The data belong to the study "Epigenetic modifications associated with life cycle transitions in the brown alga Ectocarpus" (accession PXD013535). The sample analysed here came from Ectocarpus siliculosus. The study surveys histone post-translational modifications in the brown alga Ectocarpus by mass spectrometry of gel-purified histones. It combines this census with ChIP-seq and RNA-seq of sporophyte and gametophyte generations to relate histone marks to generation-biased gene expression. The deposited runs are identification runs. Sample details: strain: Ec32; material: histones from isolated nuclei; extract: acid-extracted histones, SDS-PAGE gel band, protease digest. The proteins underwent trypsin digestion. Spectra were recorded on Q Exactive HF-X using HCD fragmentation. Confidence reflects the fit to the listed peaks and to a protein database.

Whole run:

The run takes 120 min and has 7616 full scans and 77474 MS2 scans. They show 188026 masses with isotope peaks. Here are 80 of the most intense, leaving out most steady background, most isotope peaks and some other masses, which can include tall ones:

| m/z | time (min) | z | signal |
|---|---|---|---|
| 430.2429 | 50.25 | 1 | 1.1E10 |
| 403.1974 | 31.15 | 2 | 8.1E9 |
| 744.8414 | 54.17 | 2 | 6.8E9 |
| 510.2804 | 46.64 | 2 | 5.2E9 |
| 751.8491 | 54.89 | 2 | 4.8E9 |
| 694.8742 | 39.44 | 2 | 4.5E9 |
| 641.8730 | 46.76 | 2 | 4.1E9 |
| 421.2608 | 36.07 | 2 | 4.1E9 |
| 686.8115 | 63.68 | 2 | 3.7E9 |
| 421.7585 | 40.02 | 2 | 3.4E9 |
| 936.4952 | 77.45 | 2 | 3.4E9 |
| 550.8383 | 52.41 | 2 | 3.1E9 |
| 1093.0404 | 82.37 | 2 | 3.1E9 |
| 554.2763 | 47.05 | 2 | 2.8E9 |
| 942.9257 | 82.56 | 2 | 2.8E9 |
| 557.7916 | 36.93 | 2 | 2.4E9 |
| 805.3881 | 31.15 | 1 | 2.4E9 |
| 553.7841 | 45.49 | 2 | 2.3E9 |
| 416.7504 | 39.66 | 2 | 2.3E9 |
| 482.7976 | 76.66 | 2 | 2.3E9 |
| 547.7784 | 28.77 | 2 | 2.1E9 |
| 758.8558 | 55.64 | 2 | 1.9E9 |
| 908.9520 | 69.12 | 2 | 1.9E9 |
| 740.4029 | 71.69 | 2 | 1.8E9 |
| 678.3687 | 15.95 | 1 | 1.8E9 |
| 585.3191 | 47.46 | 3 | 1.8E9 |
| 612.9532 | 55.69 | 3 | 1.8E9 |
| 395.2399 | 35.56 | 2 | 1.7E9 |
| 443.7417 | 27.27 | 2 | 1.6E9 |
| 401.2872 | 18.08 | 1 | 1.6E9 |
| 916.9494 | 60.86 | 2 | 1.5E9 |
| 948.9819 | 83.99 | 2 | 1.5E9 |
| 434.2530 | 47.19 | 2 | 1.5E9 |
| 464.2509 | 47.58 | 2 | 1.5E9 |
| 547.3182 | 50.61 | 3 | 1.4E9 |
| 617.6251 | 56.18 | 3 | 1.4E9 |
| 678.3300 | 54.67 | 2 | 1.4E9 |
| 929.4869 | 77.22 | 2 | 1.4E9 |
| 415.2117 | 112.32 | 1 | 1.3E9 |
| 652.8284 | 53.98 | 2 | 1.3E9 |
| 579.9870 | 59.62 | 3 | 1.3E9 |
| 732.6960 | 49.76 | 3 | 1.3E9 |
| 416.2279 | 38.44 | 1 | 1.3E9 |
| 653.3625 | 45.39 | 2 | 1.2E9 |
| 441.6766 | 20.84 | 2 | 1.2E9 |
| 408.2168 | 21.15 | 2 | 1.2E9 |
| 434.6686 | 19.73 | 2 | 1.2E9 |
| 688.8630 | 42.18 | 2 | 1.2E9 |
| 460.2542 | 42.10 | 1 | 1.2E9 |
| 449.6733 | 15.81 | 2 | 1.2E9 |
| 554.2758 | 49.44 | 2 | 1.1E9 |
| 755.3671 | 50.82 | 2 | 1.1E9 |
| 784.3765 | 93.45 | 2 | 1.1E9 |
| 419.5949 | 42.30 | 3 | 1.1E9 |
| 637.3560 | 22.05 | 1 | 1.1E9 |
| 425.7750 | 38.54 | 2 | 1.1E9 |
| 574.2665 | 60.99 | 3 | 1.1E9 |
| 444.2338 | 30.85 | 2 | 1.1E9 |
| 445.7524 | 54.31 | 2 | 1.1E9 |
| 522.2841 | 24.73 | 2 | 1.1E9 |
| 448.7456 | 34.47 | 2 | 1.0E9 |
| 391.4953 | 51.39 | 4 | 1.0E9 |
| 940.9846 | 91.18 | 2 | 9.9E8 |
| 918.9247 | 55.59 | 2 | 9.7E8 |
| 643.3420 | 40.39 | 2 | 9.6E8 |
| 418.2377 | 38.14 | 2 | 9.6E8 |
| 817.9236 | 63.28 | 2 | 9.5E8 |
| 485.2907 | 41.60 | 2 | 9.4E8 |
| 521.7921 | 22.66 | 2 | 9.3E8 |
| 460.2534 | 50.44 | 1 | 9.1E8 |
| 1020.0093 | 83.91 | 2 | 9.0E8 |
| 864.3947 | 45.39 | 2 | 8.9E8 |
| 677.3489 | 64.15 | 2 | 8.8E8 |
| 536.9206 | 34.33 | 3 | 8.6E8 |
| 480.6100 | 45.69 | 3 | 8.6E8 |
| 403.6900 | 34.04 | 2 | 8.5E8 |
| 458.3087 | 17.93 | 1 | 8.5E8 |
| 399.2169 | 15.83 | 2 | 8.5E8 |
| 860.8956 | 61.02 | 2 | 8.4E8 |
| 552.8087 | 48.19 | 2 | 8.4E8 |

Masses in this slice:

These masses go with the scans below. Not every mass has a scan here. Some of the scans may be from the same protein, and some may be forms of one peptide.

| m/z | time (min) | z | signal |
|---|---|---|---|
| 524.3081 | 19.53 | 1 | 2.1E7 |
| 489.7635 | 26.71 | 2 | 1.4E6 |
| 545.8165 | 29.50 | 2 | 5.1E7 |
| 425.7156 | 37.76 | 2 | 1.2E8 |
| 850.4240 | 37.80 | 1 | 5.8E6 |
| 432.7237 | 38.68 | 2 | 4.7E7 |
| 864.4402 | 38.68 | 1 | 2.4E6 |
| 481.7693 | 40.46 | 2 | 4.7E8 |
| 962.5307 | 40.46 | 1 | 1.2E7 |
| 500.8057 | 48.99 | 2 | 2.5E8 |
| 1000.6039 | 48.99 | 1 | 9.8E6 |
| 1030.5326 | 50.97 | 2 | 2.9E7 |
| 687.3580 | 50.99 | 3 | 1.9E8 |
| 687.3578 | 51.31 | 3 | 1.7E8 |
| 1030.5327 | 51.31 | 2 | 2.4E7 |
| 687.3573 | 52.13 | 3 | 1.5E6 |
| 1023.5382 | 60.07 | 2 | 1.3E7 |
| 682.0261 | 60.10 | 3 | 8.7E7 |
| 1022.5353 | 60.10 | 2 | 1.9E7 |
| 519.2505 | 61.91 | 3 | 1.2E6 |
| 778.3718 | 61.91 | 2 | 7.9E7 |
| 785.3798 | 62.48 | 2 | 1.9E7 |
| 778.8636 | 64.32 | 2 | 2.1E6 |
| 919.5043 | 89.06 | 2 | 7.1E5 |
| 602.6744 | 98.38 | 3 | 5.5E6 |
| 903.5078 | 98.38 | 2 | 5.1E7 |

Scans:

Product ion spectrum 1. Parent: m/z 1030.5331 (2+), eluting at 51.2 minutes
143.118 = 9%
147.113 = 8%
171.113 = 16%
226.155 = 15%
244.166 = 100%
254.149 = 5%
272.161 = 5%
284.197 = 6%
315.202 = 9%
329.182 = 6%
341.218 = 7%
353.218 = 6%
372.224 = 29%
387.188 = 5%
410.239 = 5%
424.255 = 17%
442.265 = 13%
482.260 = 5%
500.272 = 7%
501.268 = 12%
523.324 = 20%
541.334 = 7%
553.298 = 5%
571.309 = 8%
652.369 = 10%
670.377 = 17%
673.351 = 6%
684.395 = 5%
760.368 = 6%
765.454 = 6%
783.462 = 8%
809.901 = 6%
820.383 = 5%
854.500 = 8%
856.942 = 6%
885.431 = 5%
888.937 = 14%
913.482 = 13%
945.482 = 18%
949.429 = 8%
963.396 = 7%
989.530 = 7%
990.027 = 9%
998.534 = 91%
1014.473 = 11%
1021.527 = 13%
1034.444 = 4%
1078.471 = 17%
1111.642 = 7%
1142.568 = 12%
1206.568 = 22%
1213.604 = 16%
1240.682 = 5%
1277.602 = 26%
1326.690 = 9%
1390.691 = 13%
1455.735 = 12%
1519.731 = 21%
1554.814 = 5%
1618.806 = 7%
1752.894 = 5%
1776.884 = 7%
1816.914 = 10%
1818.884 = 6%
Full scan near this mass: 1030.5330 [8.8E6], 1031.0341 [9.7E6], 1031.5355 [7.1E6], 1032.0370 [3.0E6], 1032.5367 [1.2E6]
Ranking:
#1 AVIGTVELAKEEM[+15.9949]TAEGAPK: high
Source protein: Eukaryotic elongation factor-1 B gamma (EEF1Bgamma, D7G6C4)
Annotated peaks: a2 = 143.118, y1 = 147.113, b2 = 171.113, y2-H2O = 226.155, y2 = 244.166, int(IGT-H2O) = 254.149, int(IGT) = 272.161, b3 = 284.197, y3 = 315.202, int(AKE) = 329.182, b4 = 341.218, y4 = 372.224, int(KEE) = 387.188, b5-H2O = 424.255, b5 = 442.265, y5 = 501.268, b6-H2O = 523.324, b6 = 541.334, b7-H2O = 652.369, b7 = 670.377, y7 = 673.351, y14^2 = 760.368, b8-H2O = 765.454, b8 = 783.462, y15^2 = 809.901, y8 = 820.383, b9 = 854.500, y17-CH4SO^2 = 856.942, y9-CH4SO = 885.431, y17^2 = 888.937, y18-CH4SO^2 = 913.482, y18^2 = 945.482, y9 = 949.429, parent-CH4SO^2 = 998.534, y10-CH4SO = 1014.473, parent-H2O^2 = 1021.527, y10 = 1078.471, b11 = 1111.642, y11-CH4SO = 1142.568, y11 = 1206.568, y12-CH4SO = 1213.604, b12 = 1240.682, y12 = 1277.602, y13-CH4SO = 1326.690, y13 = 1390.691, y14-CH4SO = 1455.735, y14 = 1519.731, y15 = 1618.806, b18-CH4SO = 1752.894, y17 = 1776.884, b18 = 1816.914

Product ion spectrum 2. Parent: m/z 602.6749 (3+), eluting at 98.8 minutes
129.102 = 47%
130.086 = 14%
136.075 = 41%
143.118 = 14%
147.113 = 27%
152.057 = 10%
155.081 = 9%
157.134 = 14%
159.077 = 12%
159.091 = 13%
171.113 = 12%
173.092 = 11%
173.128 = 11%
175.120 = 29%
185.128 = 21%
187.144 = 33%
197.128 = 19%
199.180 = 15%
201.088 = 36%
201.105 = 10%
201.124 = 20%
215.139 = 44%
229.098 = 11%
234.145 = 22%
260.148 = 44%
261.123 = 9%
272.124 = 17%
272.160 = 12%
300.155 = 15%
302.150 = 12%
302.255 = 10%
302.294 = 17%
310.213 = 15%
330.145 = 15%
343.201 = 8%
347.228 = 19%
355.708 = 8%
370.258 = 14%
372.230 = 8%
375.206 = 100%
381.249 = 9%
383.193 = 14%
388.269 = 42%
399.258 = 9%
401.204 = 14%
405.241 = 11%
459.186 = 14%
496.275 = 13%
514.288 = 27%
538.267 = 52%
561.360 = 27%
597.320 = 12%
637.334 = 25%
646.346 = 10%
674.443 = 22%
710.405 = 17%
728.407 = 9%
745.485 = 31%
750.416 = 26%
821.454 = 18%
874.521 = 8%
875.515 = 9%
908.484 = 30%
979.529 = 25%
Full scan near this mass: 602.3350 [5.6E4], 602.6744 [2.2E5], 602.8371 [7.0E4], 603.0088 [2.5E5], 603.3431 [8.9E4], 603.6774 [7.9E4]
Ranking:
#1 ITLADITVASALVYPMK: high
Source protein: Eukaryotic elongation factor-1 B gamma (EEF1Bgamma, D7G6C4)
Annotated peaks: y1-H2O = 129.102, y1-NH3 = 130.086, imm Y = 136.075, int(VA-CO) = 143.118, y1 = 147.113, int(LA-CO) = 157.134, int(AS) = 159.077, int(VA) = 171.113, int(TV-CO) = 173.128, int(LA) = 185.128, a2 = 187.144, b2-H2O = 197.128, int(PM-CO) = 201.105, int(TV) = 201.124, b2 = 215.139, int(PM) = 229.098, y2-NH3 = 261.123, int(TVA) = 272.160, int(LAD) = 300.155, b3-H2O = 310.213, y3 = 375.206, b4-H2O = 381.249, b4 = 399.258, int(TLAD) = 401.204, b5-H2O = 496.275, b5 = 514.288, y4 = 538.267, y5 = 637.334, b7-H2O = 710.405, b7 = 728.407, y6 = 750.416, y7 = 821.454, y8 = 908.484, y9 = 979.529

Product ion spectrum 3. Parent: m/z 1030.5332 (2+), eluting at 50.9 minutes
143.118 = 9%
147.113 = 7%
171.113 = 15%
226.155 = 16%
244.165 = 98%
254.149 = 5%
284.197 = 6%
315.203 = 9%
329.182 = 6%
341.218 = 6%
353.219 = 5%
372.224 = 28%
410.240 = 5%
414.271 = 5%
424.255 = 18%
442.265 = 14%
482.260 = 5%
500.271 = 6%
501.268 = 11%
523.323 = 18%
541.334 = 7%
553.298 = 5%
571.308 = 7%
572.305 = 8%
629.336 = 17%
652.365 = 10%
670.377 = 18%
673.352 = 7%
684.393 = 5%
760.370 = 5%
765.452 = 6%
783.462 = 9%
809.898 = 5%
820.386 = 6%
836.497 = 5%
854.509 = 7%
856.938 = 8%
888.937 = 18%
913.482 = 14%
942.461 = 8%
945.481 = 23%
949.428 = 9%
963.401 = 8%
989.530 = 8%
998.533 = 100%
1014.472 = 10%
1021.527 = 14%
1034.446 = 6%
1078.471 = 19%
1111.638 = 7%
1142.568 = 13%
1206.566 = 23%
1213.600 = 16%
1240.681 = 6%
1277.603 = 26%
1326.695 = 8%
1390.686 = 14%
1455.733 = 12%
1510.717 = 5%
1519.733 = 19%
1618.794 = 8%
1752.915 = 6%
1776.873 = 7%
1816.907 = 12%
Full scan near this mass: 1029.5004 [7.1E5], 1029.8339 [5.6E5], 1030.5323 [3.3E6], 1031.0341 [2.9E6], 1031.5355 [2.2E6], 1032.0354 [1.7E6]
Same precursor as scan 1 and at about the same time. Recurring here: scan 1's y13, y14, y14^2, y15, y15^2, y17, y17^2 and y18^2.
Ranking:
#1 AVIGTVELAKEEM[+15.9949]TAEGAPK: high
Source protein: Eukaryotic elongation factor-1 B gamma (EEF1Bgamma, D7G6C4)
Annotated peaks: a2 = 143.118, y1 = 147.113, b2 = 171.113, y2-H2O = 226.155, y2 = 244.165, b3 = 284.197, y3 = 315.203, int(AKE) = 329.182, b4 = 341.218, y4 = 372.224, a5 = 414.271, b5-H2O = 424.255, b5 = 442.265, y5 = 501.268, b6-H2O = 523.323, b6 = 541.334, y6 = 572.305, b7-H2O = 652.365, b7 = 670.377, y7 = 673.352, y14^2 = 760.370, b8-H2O = 765.452, b8 = 783.462, y15^2 = 809.898, y8 = 820.386, y17-CH4SO^2 = 856.938, y17^2 = 888.937, y18-CH4SO^2 = 913.482, y18^2 = 945.481, y9 = 949.428, parent-CH4SO^2 = 998.533, y10-CH4SO = 1014.472, parent-H2O^2 = 1021.527, y10 = 1078.471, b11 = 1111.638, y11-CH4SO = 1142.568, y11 = 1206.566, y12-CH4SO = 1213.600, b12 = 1240.681, y12 = 1277.603, y13-CH4SO = 1326.695, y13 = 1390.686, y14-CH4SO = 1455.733, y14 = 1519.733, y15 = 1618.794, y17 = 1776.873, b18 = 1816.907

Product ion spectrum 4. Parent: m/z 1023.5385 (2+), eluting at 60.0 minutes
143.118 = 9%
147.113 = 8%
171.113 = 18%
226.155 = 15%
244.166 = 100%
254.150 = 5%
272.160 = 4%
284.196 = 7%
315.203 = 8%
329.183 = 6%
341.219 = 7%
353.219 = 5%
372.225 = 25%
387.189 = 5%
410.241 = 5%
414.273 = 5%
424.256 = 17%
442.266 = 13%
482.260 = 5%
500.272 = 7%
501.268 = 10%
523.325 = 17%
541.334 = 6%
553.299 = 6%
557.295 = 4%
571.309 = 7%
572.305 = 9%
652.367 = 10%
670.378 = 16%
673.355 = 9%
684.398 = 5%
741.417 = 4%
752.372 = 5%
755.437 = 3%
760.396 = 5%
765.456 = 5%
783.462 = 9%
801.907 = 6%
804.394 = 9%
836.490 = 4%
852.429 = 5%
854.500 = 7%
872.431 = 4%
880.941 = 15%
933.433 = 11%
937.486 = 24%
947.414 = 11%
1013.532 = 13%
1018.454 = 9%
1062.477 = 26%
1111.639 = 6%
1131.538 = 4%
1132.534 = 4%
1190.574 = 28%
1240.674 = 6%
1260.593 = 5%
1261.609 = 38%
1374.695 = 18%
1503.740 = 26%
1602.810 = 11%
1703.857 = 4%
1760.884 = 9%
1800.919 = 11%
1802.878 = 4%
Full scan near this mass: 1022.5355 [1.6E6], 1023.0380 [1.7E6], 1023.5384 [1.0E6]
Ranking:
#1 AVIGTVELAKEEMTAEGAPK via the M+2 peak: high
Source protein: Eukaryotic elongation factor-1 B gamma (EEF1Bgamma, D7G6C4)
Annotated peaks: a2 = 143.118, y1 = 147.113, b2 = 171.113, y2-H2O = 226.155, y2 = 244.166, int(IGT-H2O) = 254.150, int(IGT) = 272.160, b3 = 284.196, y3 = 315.203, int(AKE) = 329.183, b4 = 341.219, y4 = 372.225, int(KEE) = 387.189, a5 = 414.273, b5-H2O = 424.256, b5 = 442.266, y5 = 501.268, b6-H2O = 523.325, b6 = 541.334, y6 = 572.305, b7-H2O = 652.367, b7 = 670.378, y7 = 673.355, y14^2 = 752.372, b8-H2O = 765.456, b8 = 783.462, y15^2 = 801.907, y8 = 804.394, b9-H2O = 836.490, y16^2 = 852.429, b9 = 854.500, y17-NH3^2 = 872.431, y17^2 = 880.941, y9 = 933.433, y18^2 = 937.486, parent-H2O^2 = 1013.532, y10 = 1062.477, b11 = 1111.639, y11 = 1190.574, b12 = 1240.674, y12 = 1261.609, y13 = 1374.695, y14 = 1503.740, y15 = 1602.810, y16 = 1703.857, y17 = 1760.884, b18 = 1800.919

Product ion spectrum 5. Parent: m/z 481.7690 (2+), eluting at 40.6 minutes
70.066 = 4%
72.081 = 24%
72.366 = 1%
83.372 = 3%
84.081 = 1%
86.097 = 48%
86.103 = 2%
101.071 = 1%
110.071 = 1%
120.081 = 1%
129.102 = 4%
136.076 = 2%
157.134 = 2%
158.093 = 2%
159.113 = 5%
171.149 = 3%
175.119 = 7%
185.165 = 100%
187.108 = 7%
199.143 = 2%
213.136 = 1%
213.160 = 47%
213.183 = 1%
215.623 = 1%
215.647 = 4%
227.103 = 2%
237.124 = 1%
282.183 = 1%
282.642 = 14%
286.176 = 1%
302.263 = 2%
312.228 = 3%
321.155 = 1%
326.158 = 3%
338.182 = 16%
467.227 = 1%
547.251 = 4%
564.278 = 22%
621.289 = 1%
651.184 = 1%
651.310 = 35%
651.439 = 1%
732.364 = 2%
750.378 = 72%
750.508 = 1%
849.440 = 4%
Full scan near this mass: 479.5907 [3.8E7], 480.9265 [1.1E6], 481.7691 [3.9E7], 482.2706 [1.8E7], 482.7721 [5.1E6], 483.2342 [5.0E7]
Ranking:
#1 LVVSPEYR: high
Source protein: Eukaryotic elongation factor-1 B gamma (EEF1Bgamma, D7G6C4)
Annotated peaks: imm P = 70.066, imm V = 72.081, imm L/I = 86.097, imm Y = 136.076, y1-NH3 = 158.093, int(VS-CO) = 159.113, int(VV-CO) = 171.149, y1 = 175.119, a2 = 185.165, int(VS) = 187.108, int(VV) = 199.143, b2 = 213.160, int(PE) = 227.103, y4^2 = 282.642, int(VVS) = 286.176, b3 = 312.228, y2-NH3 = 321.155, y5^2 = 326.158, y2 = 338.182, y3 = 467.227, y4-NH3 = 547.251, y4 = 564.278, y5 = 651.310, y6-H2O = 732.364, y6 = 750.378, y7 = 849.440

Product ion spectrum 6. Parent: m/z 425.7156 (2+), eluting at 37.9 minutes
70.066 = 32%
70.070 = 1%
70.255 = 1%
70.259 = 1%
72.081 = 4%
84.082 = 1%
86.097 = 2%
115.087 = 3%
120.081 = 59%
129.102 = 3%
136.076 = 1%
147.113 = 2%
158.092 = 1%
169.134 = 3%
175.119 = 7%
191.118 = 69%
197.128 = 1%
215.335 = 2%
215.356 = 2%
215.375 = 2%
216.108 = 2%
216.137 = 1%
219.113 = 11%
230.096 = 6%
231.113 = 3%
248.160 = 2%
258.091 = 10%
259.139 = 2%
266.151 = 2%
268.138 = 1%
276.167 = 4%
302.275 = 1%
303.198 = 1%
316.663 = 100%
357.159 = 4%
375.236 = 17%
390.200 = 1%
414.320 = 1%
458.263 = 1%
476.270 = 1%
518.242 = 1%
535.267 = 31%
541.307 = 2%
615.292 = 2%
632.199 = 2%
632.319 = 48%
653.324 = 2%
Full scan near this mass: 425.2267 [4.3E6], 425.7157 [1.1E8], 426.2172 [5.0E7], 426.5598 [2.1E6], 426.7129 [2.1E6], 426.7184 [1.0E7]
Ranking:
#1 AFPC[+57.0215]VTR: high
Source protein: Eukaryotic elongation factor-1 B gamma (EEF1Bgamma, D7G6C4)
Annotated peaks: imm P = 70.066, imm V = 72.081, imm F = 120.081, y1-NH3 = 158.092, y1 = 175.119, a2 = 191.118, b2 = 219.113, int(PC[+57.0215]-CO) = 230.096, int(PC[+57.0215]) = 258.091, y2-NH3 = 259.139, y4^2 = 268.138, y2 = 276.167, y5^2 = 316.663, int(PC[+57.0215]V) = 357.159, y3 = 375.236, y6^2 = 390.200, y4-NH3 = 518.242, y4 = 535.267, y5-NH3 = 615.292, y5 = 632.319

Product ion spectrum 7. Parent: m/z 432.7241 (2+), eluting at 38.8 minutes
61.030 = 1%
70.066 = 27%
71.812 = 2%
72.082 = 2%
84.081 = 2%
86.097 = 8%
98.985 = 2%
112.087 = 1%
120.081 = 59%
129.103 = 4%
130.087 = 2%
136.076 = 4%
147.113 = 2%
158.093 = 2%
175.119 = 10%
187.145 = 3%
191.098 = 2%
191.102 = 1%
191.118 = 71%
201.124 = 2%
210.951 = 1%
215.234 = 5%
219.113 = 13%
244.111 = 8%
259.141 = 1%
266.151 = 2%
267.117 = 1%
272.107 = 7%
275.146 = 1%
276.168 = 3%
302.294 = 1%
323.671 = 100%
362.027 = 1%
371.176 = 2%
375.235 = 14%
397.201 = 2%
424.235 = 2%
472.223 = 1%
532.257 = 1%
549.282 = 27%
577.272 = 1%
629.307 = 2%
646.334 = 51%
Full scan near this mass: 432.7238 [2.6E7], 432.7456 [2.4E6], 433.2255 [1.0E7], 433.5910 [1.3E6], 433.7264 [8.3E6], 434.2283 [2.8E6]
Against scan 6, this peptide measures about 14.02 Da heavier. Recurring here: that scan's b2, y1, y2 and y3. Shifted by that mass, divided by the ion's charge: that scan's y4 to 549.282, y4^2 to 275.146, y5 to 646.334, y5^2 to 323.671, y6^2 to 397.201.
Ranking:
#1 AFPC[+71.0371]VTR: fairly high
Source protein: Eukaryotic elongation factor-1 B gamma (EEF1Bgamma, D7G6C4)
Annotated peaks: imm P = 70.066, imm V = 72.082, imm R-NH3 = 112.087, imm F = 120.081, y1-NH3 = 158.093, y1 = 175.119, a2 = 191.118, int(VT) = 201.124, b2 = 219.113, int(PC[+71.0371]-CO) = 244.111, y2-NH3 = 259.141, int(PC[+71.0371]) = 272.107, y4^2 = 275.146, y2 = 276.168, y5^2 = 323.671, int(PC[+71.0371]V) = 371.176, y3 = 375.235, y6^2 = 397.201, int(PC[+71.0371]VT) = 472.223, y4-NH3 = 532.257, y4 = 549.282, y5-NH3 = 629.307, y5 = 646.334

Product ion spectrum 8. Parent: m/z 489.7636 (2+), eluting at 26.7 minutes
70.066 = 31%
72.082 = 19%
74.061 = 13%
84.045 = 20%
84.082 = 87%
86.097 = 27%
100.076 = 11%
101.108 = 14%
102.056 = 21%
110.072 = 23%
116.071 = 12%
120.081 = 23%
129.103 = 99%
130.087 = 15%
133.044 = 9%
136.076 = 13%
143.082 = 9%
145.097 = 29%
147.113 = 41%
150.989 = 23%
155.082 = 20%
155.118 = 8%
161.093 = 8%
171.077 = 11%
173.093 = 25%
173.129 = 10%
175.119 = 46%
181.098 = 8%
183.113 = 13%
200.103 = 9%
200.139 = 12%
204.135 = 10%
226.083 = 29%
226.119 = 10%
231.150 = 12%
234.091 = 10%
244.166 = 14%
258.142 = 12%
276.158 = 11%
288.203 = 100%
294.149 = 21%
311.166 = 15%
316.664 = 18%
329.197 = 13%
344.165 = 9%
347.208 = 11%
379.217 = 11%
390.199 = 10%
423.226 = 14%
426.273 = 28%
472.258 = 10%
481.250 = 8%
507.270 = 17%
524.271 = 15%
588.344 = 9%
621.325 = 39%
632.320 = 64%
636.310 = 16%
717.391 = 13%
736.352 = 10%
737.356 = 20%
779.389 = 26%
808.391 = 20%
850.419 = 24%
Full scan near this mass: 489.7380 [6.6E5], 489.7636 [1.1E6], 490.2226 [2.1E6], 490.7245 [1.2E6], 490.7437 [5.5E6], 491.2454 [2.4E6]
Relative to scan 6, this peptide measures about 128.10 Da heavier. Recurring here: scan 6's y1, y5, y5^2 and y6^2. Moved by the same mass: that scan's b2 to 347.208 (b3 here).
Ranking:
#1 KAFPC[+57.0215]VTR: fairly high
Source protein: Eukaryotic elongation factor-1 B gamma (EEF1Bgamma, D7G6C4)
Annotated peaks: imm P = 70.066, imm V = 72.082, imm T = 74.061, imm K-NH3 = 84.082, a1 = 101.108, imm F = 120.081, imm C(cam) = 133.044, y1 = 175.119, b2-NH3 = 183.113, b2 = 200.139, y5^2 = 316.664, b3-H2O = 329.197, b3 = 347.208, y6^2 = 390.199, parent-NH3^2 = 481.250, y5 = 632.320, y6 = 779.389, y7 = 850.419

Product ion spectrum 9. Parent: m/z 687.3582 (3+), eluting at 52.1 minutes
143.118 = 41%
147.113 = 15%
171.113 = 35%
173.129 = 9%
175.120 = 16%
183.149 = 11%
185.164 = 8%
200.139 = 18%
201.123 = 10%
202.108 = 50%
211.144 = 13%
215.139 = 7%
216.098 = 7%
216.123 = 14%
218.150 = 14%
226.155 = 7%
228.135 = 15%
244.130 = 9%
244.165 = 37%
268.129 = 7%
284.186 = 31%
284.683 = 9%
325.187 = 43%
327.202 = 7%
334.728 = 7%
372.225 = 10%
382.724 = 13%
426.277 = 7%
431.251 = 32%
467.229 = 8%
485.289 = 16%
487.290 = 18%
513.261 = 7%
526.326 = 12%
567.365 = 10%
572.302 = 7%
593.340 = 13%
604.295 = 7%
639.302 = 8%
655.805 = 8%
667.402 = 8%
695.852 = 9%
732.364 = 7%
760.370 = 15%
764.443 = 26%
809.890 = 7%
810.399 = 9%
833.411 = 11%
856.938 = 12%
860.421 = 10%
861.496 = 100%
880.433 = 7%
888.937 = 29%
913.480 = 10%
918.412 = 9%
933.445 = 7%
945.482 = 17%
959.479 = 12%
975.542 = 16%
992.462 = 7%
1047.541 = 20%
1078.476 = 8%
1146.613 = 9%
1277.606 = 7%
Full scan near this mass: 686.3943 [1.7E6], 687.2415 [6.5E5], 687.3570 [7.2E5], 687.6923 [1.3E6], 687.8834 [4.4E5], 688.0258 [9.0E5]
The same neutral mass as scan 3, at another charge. Recurring here: that scan's y2, y4, y6, y10, y12, y14^2, y17^2 and y18^2.
Ranking:
#1 AVIGTVELAKEEM[+15.9949]TAEGAPK: high
Source protein: Eukaryotic elongation factor-1 B gamma (EEF1Bgamma, D7G6C4)
Annotated peaks: a2 = 143.118, y1 = 147.113, b2 = 171.113, y2-H2O = 226.155, y2 = 244.165, y4 = 372.225, y6 = 572.302, y12^2 = 639.302, y13^2 = 695.852, y14^2 = 760.370, y17-CH4SO^2 = 856.938, y16^2 = 860.421, y17-NH3^2 = 880.433, y17^2 = 888.937, y18-CH4SO^2 = 913.480, y18^2 = 945.482, y10 = 1078.476, y12 = 1277.606

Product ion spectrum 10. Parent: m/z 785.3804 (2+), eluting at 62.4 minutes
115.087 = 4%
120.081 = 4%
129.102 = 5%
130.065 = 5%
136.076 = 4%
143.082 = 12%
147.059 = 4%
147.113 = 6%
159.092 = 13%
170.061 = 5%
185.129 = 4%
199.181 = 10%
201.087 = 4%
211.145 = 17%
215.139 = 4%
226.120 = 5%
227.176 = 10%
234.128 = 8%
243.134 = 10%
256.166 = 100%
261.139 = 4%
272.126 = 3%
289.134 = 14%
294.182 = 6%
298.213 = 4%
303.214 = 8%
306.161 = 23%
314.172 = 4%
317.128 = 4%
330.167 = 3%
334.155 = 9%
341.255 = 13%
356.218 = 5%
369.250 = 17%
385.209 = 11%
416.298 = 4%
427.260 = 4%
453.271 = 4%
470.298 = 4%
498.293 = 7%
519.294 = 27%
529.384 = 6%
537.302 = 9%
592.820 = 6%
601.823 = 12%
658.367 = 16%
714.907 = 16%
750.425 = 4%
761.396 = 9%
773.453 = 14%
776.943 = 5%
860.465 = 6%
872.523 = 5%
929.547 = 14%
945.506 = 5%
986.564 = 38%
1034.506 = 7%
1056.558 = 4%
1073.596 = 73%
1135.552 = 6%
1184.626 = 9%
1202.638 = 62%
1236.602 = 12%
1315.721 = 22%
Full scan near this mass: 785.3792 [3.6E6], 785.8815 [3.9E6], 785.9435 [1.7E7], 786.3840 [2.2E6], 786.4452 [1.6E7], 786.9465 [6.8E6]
Ranking:
#1 WFTTC[+71.0371]VNQPQFK: medium
Source protein: Eukaryotic elongation factor-1 B gamma (EEF1Bgamma, D7G6C4), if the peptide is right
Annotated peaks: imm F = 120.081, y1-H2O = 129.102, y1 = 147.113, imm W = 159.092, y2 = 294.182, a2 = 306.161, b2 = 334.155, y4 = 519.294, y6 = 761.396, y7 = 860.465, y8 = 1034.506, y9 = 1135.552, y10 = 1236.602

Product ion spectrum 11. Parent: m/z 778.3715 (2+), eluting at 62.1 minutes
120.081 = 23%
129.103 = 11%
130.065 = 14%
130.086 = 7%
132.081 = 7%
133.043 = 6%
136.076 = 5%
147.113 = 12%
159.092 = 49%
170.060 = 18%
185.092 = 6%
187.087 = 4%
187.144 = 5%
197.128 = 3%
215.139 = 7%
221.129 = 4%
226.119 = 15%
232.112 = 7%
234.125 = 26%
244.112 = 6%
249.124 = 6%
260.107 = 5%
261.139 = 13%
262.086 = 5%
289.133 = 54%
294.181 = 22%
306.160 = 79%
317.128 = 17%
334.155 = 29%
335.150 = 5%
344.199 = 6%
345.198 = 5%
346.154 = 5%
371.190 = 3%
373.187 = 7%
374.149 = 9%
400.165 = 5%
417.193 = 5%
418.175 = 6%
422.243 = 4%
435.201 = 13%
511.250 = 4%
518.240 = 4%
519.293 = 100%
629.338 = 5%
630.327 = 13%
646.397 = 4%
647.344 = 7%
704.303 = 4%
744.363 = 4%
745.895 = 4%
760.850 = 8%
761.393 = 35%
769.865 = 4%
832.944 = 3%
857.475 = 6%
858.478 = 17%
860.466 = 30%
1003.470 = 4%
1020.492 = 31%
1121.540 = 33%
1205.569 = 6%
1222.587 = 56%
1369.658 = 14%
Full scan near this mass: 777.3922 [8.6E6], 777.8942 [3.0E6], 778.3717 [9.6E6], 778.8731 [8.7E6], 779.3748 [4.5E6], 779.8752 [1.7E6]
Ranking:
#1 WFTTC[+57.0215]VNQPQFK: high
Source protein: Eukaryotic elongation factor-1 B gamma (EEF1Bgamma, D7G6C4)
Annotated peaks: imm F = 120.081, y1-H2O = 129.103, y1-NH3 = 130.086, imm C(cam) = 133.043, y1 = 147.113, imm W = 159.092, int(FT-CO) = 221.129, int(QP) = 226.119, int(C[+57.0215]V-CO) = 232.112, int(FT) = 249.124, int(C[+57.0215]V) = 260.107, int(TC[+57.0215]) = 262.086, y2 = 294.181, a2 = 306.160, b2 = 334.155, int(PQF) = 373.187, int(C[+57.0215]VN) = 374.149, b3-H2O = 417.193, y3 = 422.243, b3 = 435.201, b4-H2O = 518.240, y4 = 519.293, y5-NH3 = 630.327, y6-NH3 = 744.363, y6 = 761.393, parent-NH3^2 = 769.865, y7 = 860.466, y8-NH3 = 1003.470, y8 = 1020.492, y9 = 1121.540, y10-NH3 = 1205.569, y10 = 1222.587, y11 = 1369.658

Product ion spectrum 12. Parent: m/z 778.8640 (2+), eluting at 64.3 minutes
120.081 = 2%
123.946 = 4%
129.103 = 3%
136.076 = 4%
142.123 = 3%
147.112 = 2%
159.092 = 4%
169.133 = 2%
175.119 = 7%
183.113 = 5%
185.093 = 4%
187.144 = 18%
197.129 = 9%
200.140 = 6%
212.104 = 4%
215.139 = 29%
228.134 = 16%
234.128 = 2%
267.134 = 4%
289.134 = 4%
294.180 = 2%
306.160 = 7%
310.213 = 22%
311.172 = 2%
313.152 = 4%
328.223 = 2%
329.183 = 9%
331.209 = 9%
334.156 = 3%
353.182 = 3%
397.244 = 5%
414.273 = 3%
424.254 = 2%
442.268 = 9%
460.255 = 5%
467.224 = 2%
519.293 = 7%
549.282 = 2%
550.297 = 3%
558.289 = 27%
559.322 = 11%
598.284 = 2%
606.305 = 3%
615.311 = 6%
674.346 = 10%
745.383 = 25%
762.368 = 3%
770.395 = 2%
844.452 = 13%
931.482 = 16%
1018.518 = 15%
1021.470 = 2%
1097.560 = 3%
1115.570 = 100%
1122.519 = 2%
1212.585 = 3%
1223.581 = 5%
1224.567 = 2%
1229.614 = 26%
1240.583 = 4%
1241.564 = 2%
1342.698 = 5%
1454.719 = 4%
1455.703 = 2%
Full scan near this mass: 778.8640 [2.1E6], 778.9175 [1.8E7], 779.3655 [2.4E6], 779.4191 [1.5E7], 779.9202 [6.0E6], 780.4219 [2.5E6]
Compared with scan 11, the neutral mass is about 0.99 Da heavier. Recurring here: that scan's b2, y1, y2 and y4. Shifted by that mass: that scan's y6 to 762.368, y8 to 1021.470, y9 to 1122.519, y10 to 1223.581.
Ranking:
#1 WFTTC[+57.0215]VN[+0.9840]QPQFK: low
#2 WFTTC[+57.0215]VNQ[+0.9840]PQFK: very low
Source protein: Eukaryotic elongation factor-1 B gamma (EEF1Bgamma, D7G6C4)
Annotated peaks under the best match: imm F = 120.081, y1-H2O = 129.103, y1 = 147.112, imm W = 159.092, y2 = 294.180, a2 = 306.160, b2 = 334.156, y4 = 519.293, y6 = 762.368, y8 = 1021.470, y9 = 1122.519, y10 = 1223.581

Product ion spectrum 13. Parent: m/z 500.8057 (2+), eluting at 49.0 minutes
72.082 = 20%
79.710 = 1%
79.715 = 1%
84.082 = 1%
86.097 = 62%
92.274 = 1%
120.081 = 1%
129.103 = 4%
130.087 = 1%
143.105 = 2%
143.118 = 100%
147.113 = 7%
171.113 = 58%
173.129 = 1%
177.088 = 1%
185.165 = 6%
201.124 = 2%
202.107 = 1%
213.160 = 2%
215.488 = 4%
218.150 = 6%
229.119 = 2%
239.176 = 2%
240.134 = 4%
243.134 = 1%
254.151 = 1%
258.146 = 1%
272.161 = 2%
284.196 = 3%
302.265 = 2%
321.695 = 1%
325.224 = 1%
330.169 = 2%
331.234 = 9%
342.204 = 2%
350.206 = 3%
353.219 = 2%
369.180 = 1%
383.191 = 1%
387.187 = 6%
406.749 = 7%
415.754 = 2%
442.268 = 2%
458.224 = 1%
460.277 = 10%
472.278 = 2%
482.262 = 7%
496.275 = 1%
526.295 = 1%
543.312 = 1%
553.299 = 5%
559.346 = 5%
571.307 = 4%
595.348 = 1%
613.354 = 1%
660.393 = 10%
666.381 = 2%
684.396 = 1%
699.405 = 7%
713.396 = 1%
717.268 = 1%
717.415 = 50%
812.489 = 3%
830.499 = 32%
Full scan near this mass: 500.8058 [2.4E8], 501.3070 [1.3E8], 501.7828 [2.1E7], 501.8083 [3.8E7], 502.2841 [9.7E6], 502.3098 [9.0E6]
Against scan 1, the neutral mass is about 1059.45 Da lighter. Recurring here: scan 1's b2, b3, b5 and y1. Shifted by that mass: that scan's y12 to 218.150 (y2 here), y13 to 331.234 (y3 here), y14 to 460.277 (y4 here), y15 to 559.346 (y5 here), y17 to 717.415 (y7 here).
Ranking:
#1 AVIGTVELAK: high
Source protein: Eukaryotic elongation factor-1 B gamma (EEF1Bgamma, D7G6C4)
Annotated peaks: imm V = 72.082, imm K-NH3 = 84.082, imm L/I = 86.097, y1-H2O = 129.103, y1-NH3 = 130.087, a2 = 143.118, y1 = 147.113, b2 = 171.113, int(VI-CO) = 185.165, y2-NH3 = 201.124, int(VI) = 213.160, y2 = 218.150, int(VE) = 229.119, int(GTV-H2O) = 240.134, int(EL) = 243.134, int(IGT-H2O) = 254.151, int(GTV) = 258.146, int(IGT) = 272.161, b3 = 284.196, y6-H2O^2 = 321.695, int(TVE) = 330.169, y3 = 331.234, int(VEL) = 342.204, y7-H2O^2 = 350.206, int(GTVE) = 387.187, y8-H2O^2 = 406.749, y8^2 = 415.754, b5 = 442.268, y4 = 460.277, y5 = 559.346, y6 = 660.393, y7-H2O = 699.405, y7 = 717.415, y8-H2O = 812.489, y8 = 830.499

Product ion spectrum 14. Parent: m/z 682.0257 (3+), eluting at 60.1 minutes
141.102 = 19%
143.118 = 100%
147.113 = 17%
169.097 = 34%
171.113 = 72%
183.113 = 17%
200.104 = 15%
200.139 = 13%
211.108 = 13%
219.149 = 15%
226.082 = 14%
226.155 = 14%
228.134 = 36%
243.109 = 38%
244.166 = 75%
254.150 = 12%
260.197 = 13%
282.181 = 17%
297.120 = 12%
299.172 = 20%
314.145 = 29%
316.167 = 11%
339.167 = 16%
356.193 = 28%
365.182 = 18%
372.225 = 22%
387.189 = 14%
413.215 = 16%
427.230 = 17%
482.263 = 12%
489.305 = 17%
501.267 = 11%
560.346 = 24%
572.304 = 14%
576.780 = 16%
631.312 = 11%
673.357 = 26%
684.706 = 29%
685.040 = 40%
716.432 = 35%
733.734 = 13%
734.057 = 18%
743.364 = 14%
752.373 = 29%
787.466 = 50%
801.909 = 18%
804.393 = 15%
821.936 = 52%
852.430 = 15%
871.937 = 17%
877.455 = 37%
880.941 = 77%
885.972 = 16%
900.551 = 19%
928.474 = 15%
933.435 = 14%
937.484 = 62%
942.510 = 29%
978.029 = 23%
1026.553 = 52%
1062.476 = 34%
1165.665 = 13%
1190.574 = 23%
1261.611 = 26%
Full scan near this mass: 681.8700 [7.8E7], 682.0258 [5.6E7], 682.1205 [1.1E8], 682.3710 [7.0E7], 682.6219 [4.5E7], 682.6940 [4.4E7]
Relative to scan 1, the neutral mass is about 16.00 Da lighter. The peaks in common include that scan's b2, y1, y2, y4, y5 and y7. Shifted by that mass: scan 1's y8 to 804.393, y9 to 933.435, y10 to 1062.476, y11 to 1190.574, y12 to 1261.611.
Ranking:
#1 AVIGTVELAKEEMTAEGAPK: high
Source protein: Eukaryotic elongation factor-1 B gamma (EEF1Bgamma, D7G6C4)
Annotated peaks: int(AP-CO) = 141.102, a2 = 143.118, y1 = 147.113, int(AP) = 169.097, b2 = 171.113, int(AK) = 200.139, y2-H2O = 226.155, y2 = 244.166, y4 = 372.225, int(KEE) = 387.189, y5 = 501.267, y6 = 572.304, y12^2 = 631.312, y7 = 673.357, y14-H2O^2 = 743.364, y14^2 = 752.373, y15^2 = 801.909, y8 = 804.393, y16^2 = 852.430, y17-H2O^2 = 871.937, y17^2 = 880.941, y18-H2O^2 = 928.474, y9 = 933.435, y18^2 = 937.484, y10 = 1062.476, y11 = 1190.574, y12 = 1261.611
Likely co-fragmented peptide: INQAVFPALQGGPHEHQIAGVATQLK (4+), giving b2 = 228.134, y2 = 260.197, b3 = 356.193, b4 = 427.230, y4 = 489.305, y7 = 716.432, y8 = 787.466, y9 = 900.551, y11 = 1165.665

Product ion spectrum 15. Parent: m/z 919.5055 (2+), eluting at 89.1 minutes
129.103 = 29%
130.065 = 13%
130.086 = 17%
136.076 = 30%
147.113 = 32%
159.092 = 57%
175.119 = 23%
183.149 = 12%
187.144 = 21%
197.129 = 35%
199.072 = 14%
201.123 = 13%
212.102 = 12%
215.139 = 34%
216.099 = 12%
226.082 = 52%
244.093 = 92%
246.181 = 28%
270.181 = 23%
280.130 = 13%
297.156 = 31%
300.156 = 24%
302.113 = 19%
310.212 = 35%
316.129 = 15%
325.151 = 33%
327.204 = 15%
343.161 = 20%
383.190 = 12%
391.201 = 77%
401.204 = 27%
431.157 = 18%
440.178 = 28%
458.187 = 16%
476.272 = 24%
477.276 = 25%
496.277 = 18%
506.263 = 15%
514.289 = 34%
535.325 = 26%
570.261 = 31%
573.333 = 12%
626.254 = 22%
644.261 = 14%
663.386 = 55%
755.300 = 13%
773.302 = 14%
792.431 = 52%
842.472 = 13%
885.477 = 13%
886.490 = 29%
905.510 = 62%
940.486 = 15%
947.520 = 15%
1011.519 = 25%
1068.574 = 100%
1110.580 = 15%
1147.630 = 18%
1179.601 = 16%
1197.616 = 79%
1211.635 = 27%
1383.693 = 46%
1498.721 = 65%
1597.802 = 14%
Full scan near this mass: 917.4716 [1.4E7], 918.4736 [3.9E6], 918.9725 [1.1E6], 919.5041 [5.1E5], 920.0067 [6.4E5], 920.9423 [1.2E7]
Ranking: not identified

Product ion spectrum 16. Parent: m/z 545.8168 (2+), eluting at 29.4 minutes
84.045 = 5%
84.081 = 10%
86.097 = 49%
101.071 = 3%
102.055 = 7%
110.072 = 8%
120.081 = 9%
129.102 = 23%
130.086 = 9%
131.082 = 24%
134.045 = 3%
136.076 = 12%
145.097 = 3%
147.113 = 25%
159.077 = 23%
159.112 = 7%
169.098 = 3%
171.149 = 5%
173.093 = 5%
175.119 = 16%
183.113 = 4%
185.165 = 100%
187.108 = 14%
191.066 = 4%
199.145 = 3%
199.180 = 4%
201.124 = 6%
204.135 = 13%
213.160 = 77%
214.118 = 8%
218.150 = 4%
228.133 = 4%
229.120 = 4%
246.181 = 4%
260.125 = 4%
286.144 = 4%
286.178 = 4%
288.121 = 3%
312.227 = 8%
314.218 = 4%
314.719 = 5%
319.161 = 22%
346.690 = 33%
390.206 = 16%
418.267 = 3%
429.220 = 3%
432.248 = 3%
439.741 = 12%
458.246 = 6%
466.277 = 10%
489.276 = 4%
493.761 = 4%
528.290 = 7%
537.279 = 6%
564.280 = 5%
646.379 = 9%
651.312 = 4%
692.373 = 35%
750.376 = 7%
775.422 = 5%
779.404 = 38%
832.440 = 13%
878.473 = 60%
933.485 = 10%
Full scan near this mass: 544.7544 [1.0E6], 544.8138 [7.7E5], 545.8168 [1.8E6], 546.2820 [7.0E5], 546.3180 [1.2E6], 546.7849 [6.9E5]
Relative to scan 5, this peptide measures about 128.10 Da heavier. Recurring here: scan 5's b2 and b3. Shifted by that mass, divided by the ion's charge: scan 5's y2 to 466.277 (y3 here), y4 to 692.373 (y5 here), y4^2 to 346.690 (y5^2 here), y5 to 779.404 (y6 here), y5^2 to 390.206 (y6^2 here).
Ranking:
#1 LVVSPEYRK: high
Source protein: Eukaryotic elongation factor-1 B gamma (EEF1Bgamma, D7G6C4)
Annotated peaks: imm E-H2O = 84.045, imm K-NH3 = 84.081, imm L/I = 86.097, imm E = 102.055, y1-H2O = 129.102, y1-NH3 = 130.086, imm Y = 136.076, y1 = 147.113, int(VS-CO) = 159.112, int(VS-H2O) = 169.098, int(VV-CO) = 171.149, a2 = 185.165, int(VS) = 187.108, int(VV) = 199.145, b2 = 213.160, int(VVS) = 286.178, b3 = 312.227, y5^2 = 346.690, y6^2 = 390.206, y7^2 = 439.741, y3 = 466.277, y8^2 = 489.276, y5 = 692.373, y6 = 779.404, y7 = 878.473
Likely co-fragmented peptide: SATGEVETAVK (2+), giving b2 = 159.077, y2 = 246.181, b3 = 260.125, y4 = 418.267, y6 = 646.379, y7 = 775.422, y8 = 832.440, y9 = 933.485

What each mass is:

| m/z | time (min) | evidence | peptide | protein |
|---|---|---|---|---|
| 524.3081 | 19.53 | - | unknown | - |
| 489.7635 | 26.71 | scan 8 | KAFPC[+57.0215]VTR | EEF1Bgamma |
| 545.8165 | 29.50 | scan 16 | LVVSPEYRK | EEF1Bgamma |
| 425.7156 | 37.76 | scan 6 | AFPC[+57.0215]VTR | EEF1Bgamma |
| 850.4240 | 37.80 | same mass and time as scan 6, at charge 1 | AFPC[+57.0215]VTR | EEF1Bgamma |
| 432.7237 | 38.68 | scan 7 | AFPC[+71.0371]VTR | EEF1Bgamma |
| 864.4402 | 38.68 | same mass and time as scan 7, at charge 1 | AFPC[+71.0371]VTR | EEF1Bgamma |
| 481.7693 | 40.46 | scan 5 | LVVSPEYR | EEF1Bgamma |
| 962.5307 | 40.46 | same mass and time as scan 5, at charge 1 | LVVSPEYR | EEF1Bgamma |
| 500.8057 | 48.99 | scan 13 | AVIGTVELAK | EEF1Bgamma |
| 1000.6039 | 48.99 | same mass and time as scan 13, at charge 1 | AVIGTVELAK | EEF1Bgamma |
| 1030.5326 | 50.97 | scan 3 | AVIGTVELAKEEM[+15.9949]TAEGAPK | EEF1Bgamma |
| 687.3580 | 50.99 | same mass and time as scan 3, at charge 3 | AVIGTVELAKEEM[+15.9949]TAEGAPK | EEF1Bgamma |
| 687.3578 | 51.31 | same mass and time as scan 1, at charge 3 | AVIGTVELAKEEM[+15.9949]TAEGAPK | EEF1Bgamma |
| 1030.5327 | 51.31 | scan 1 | AVIGTVELAKEEM[+15.9949]TAEGAPK | EEF1Bgamma |
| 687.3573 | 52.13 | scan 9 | AVIGTVELAKEEM[+15.9949]TAEGAPK | EEF1Bgamma |
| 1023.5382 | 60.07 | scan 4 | AVIGTVELAKEEMTAEGAPK via the M+2 peak | EEF1Bgamma |
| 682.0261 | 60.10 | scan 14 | AVIGTVELAKEEMTAEGAPK | EEF1Bgamma |
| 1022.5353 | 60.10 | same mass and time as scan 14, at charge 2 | AVIGTVELAKEEMTAEGAPK | EEF1Bgamma |
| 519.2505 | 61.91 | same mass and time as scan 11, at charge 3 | WFTTC[+57.0215]VNQPQFK | EEF1Bgamma |
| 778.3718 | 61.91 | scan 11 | WFTTC[+57.0215]VNQPQFK | EEF1Bgamma |
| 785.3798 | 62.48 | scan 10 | WFTTC[+71.0371]VNQPQFK (uncertain) | EEF1Bgamma, if the peptide is right |
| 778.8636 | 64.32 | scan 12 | WFTTC[+57.0215]VN[+0.9840]QPQFK (site uncertain) | EEF1Bgamma |
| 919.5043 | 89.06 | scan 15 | unknown | - |
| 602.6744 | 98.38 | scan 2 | ITLADITVASALVYPMK | EEF1Bgamma |
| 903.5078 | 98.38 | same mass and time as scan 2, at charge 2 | ITLADITVASALVYPMK | EEF1Bgamma |

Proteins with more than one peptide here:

- Scans 1, 2, 3, 4, 5, 6, 7, 8, 9, 11, 12, 13, 14 and 16: 8 peptides of Eukaryotic elongation factor-1 B gamma (EEF1Bgamma, D7G6C4). These scans cover residues 155-219 of its 420 residues. Scan 10 may belong here too.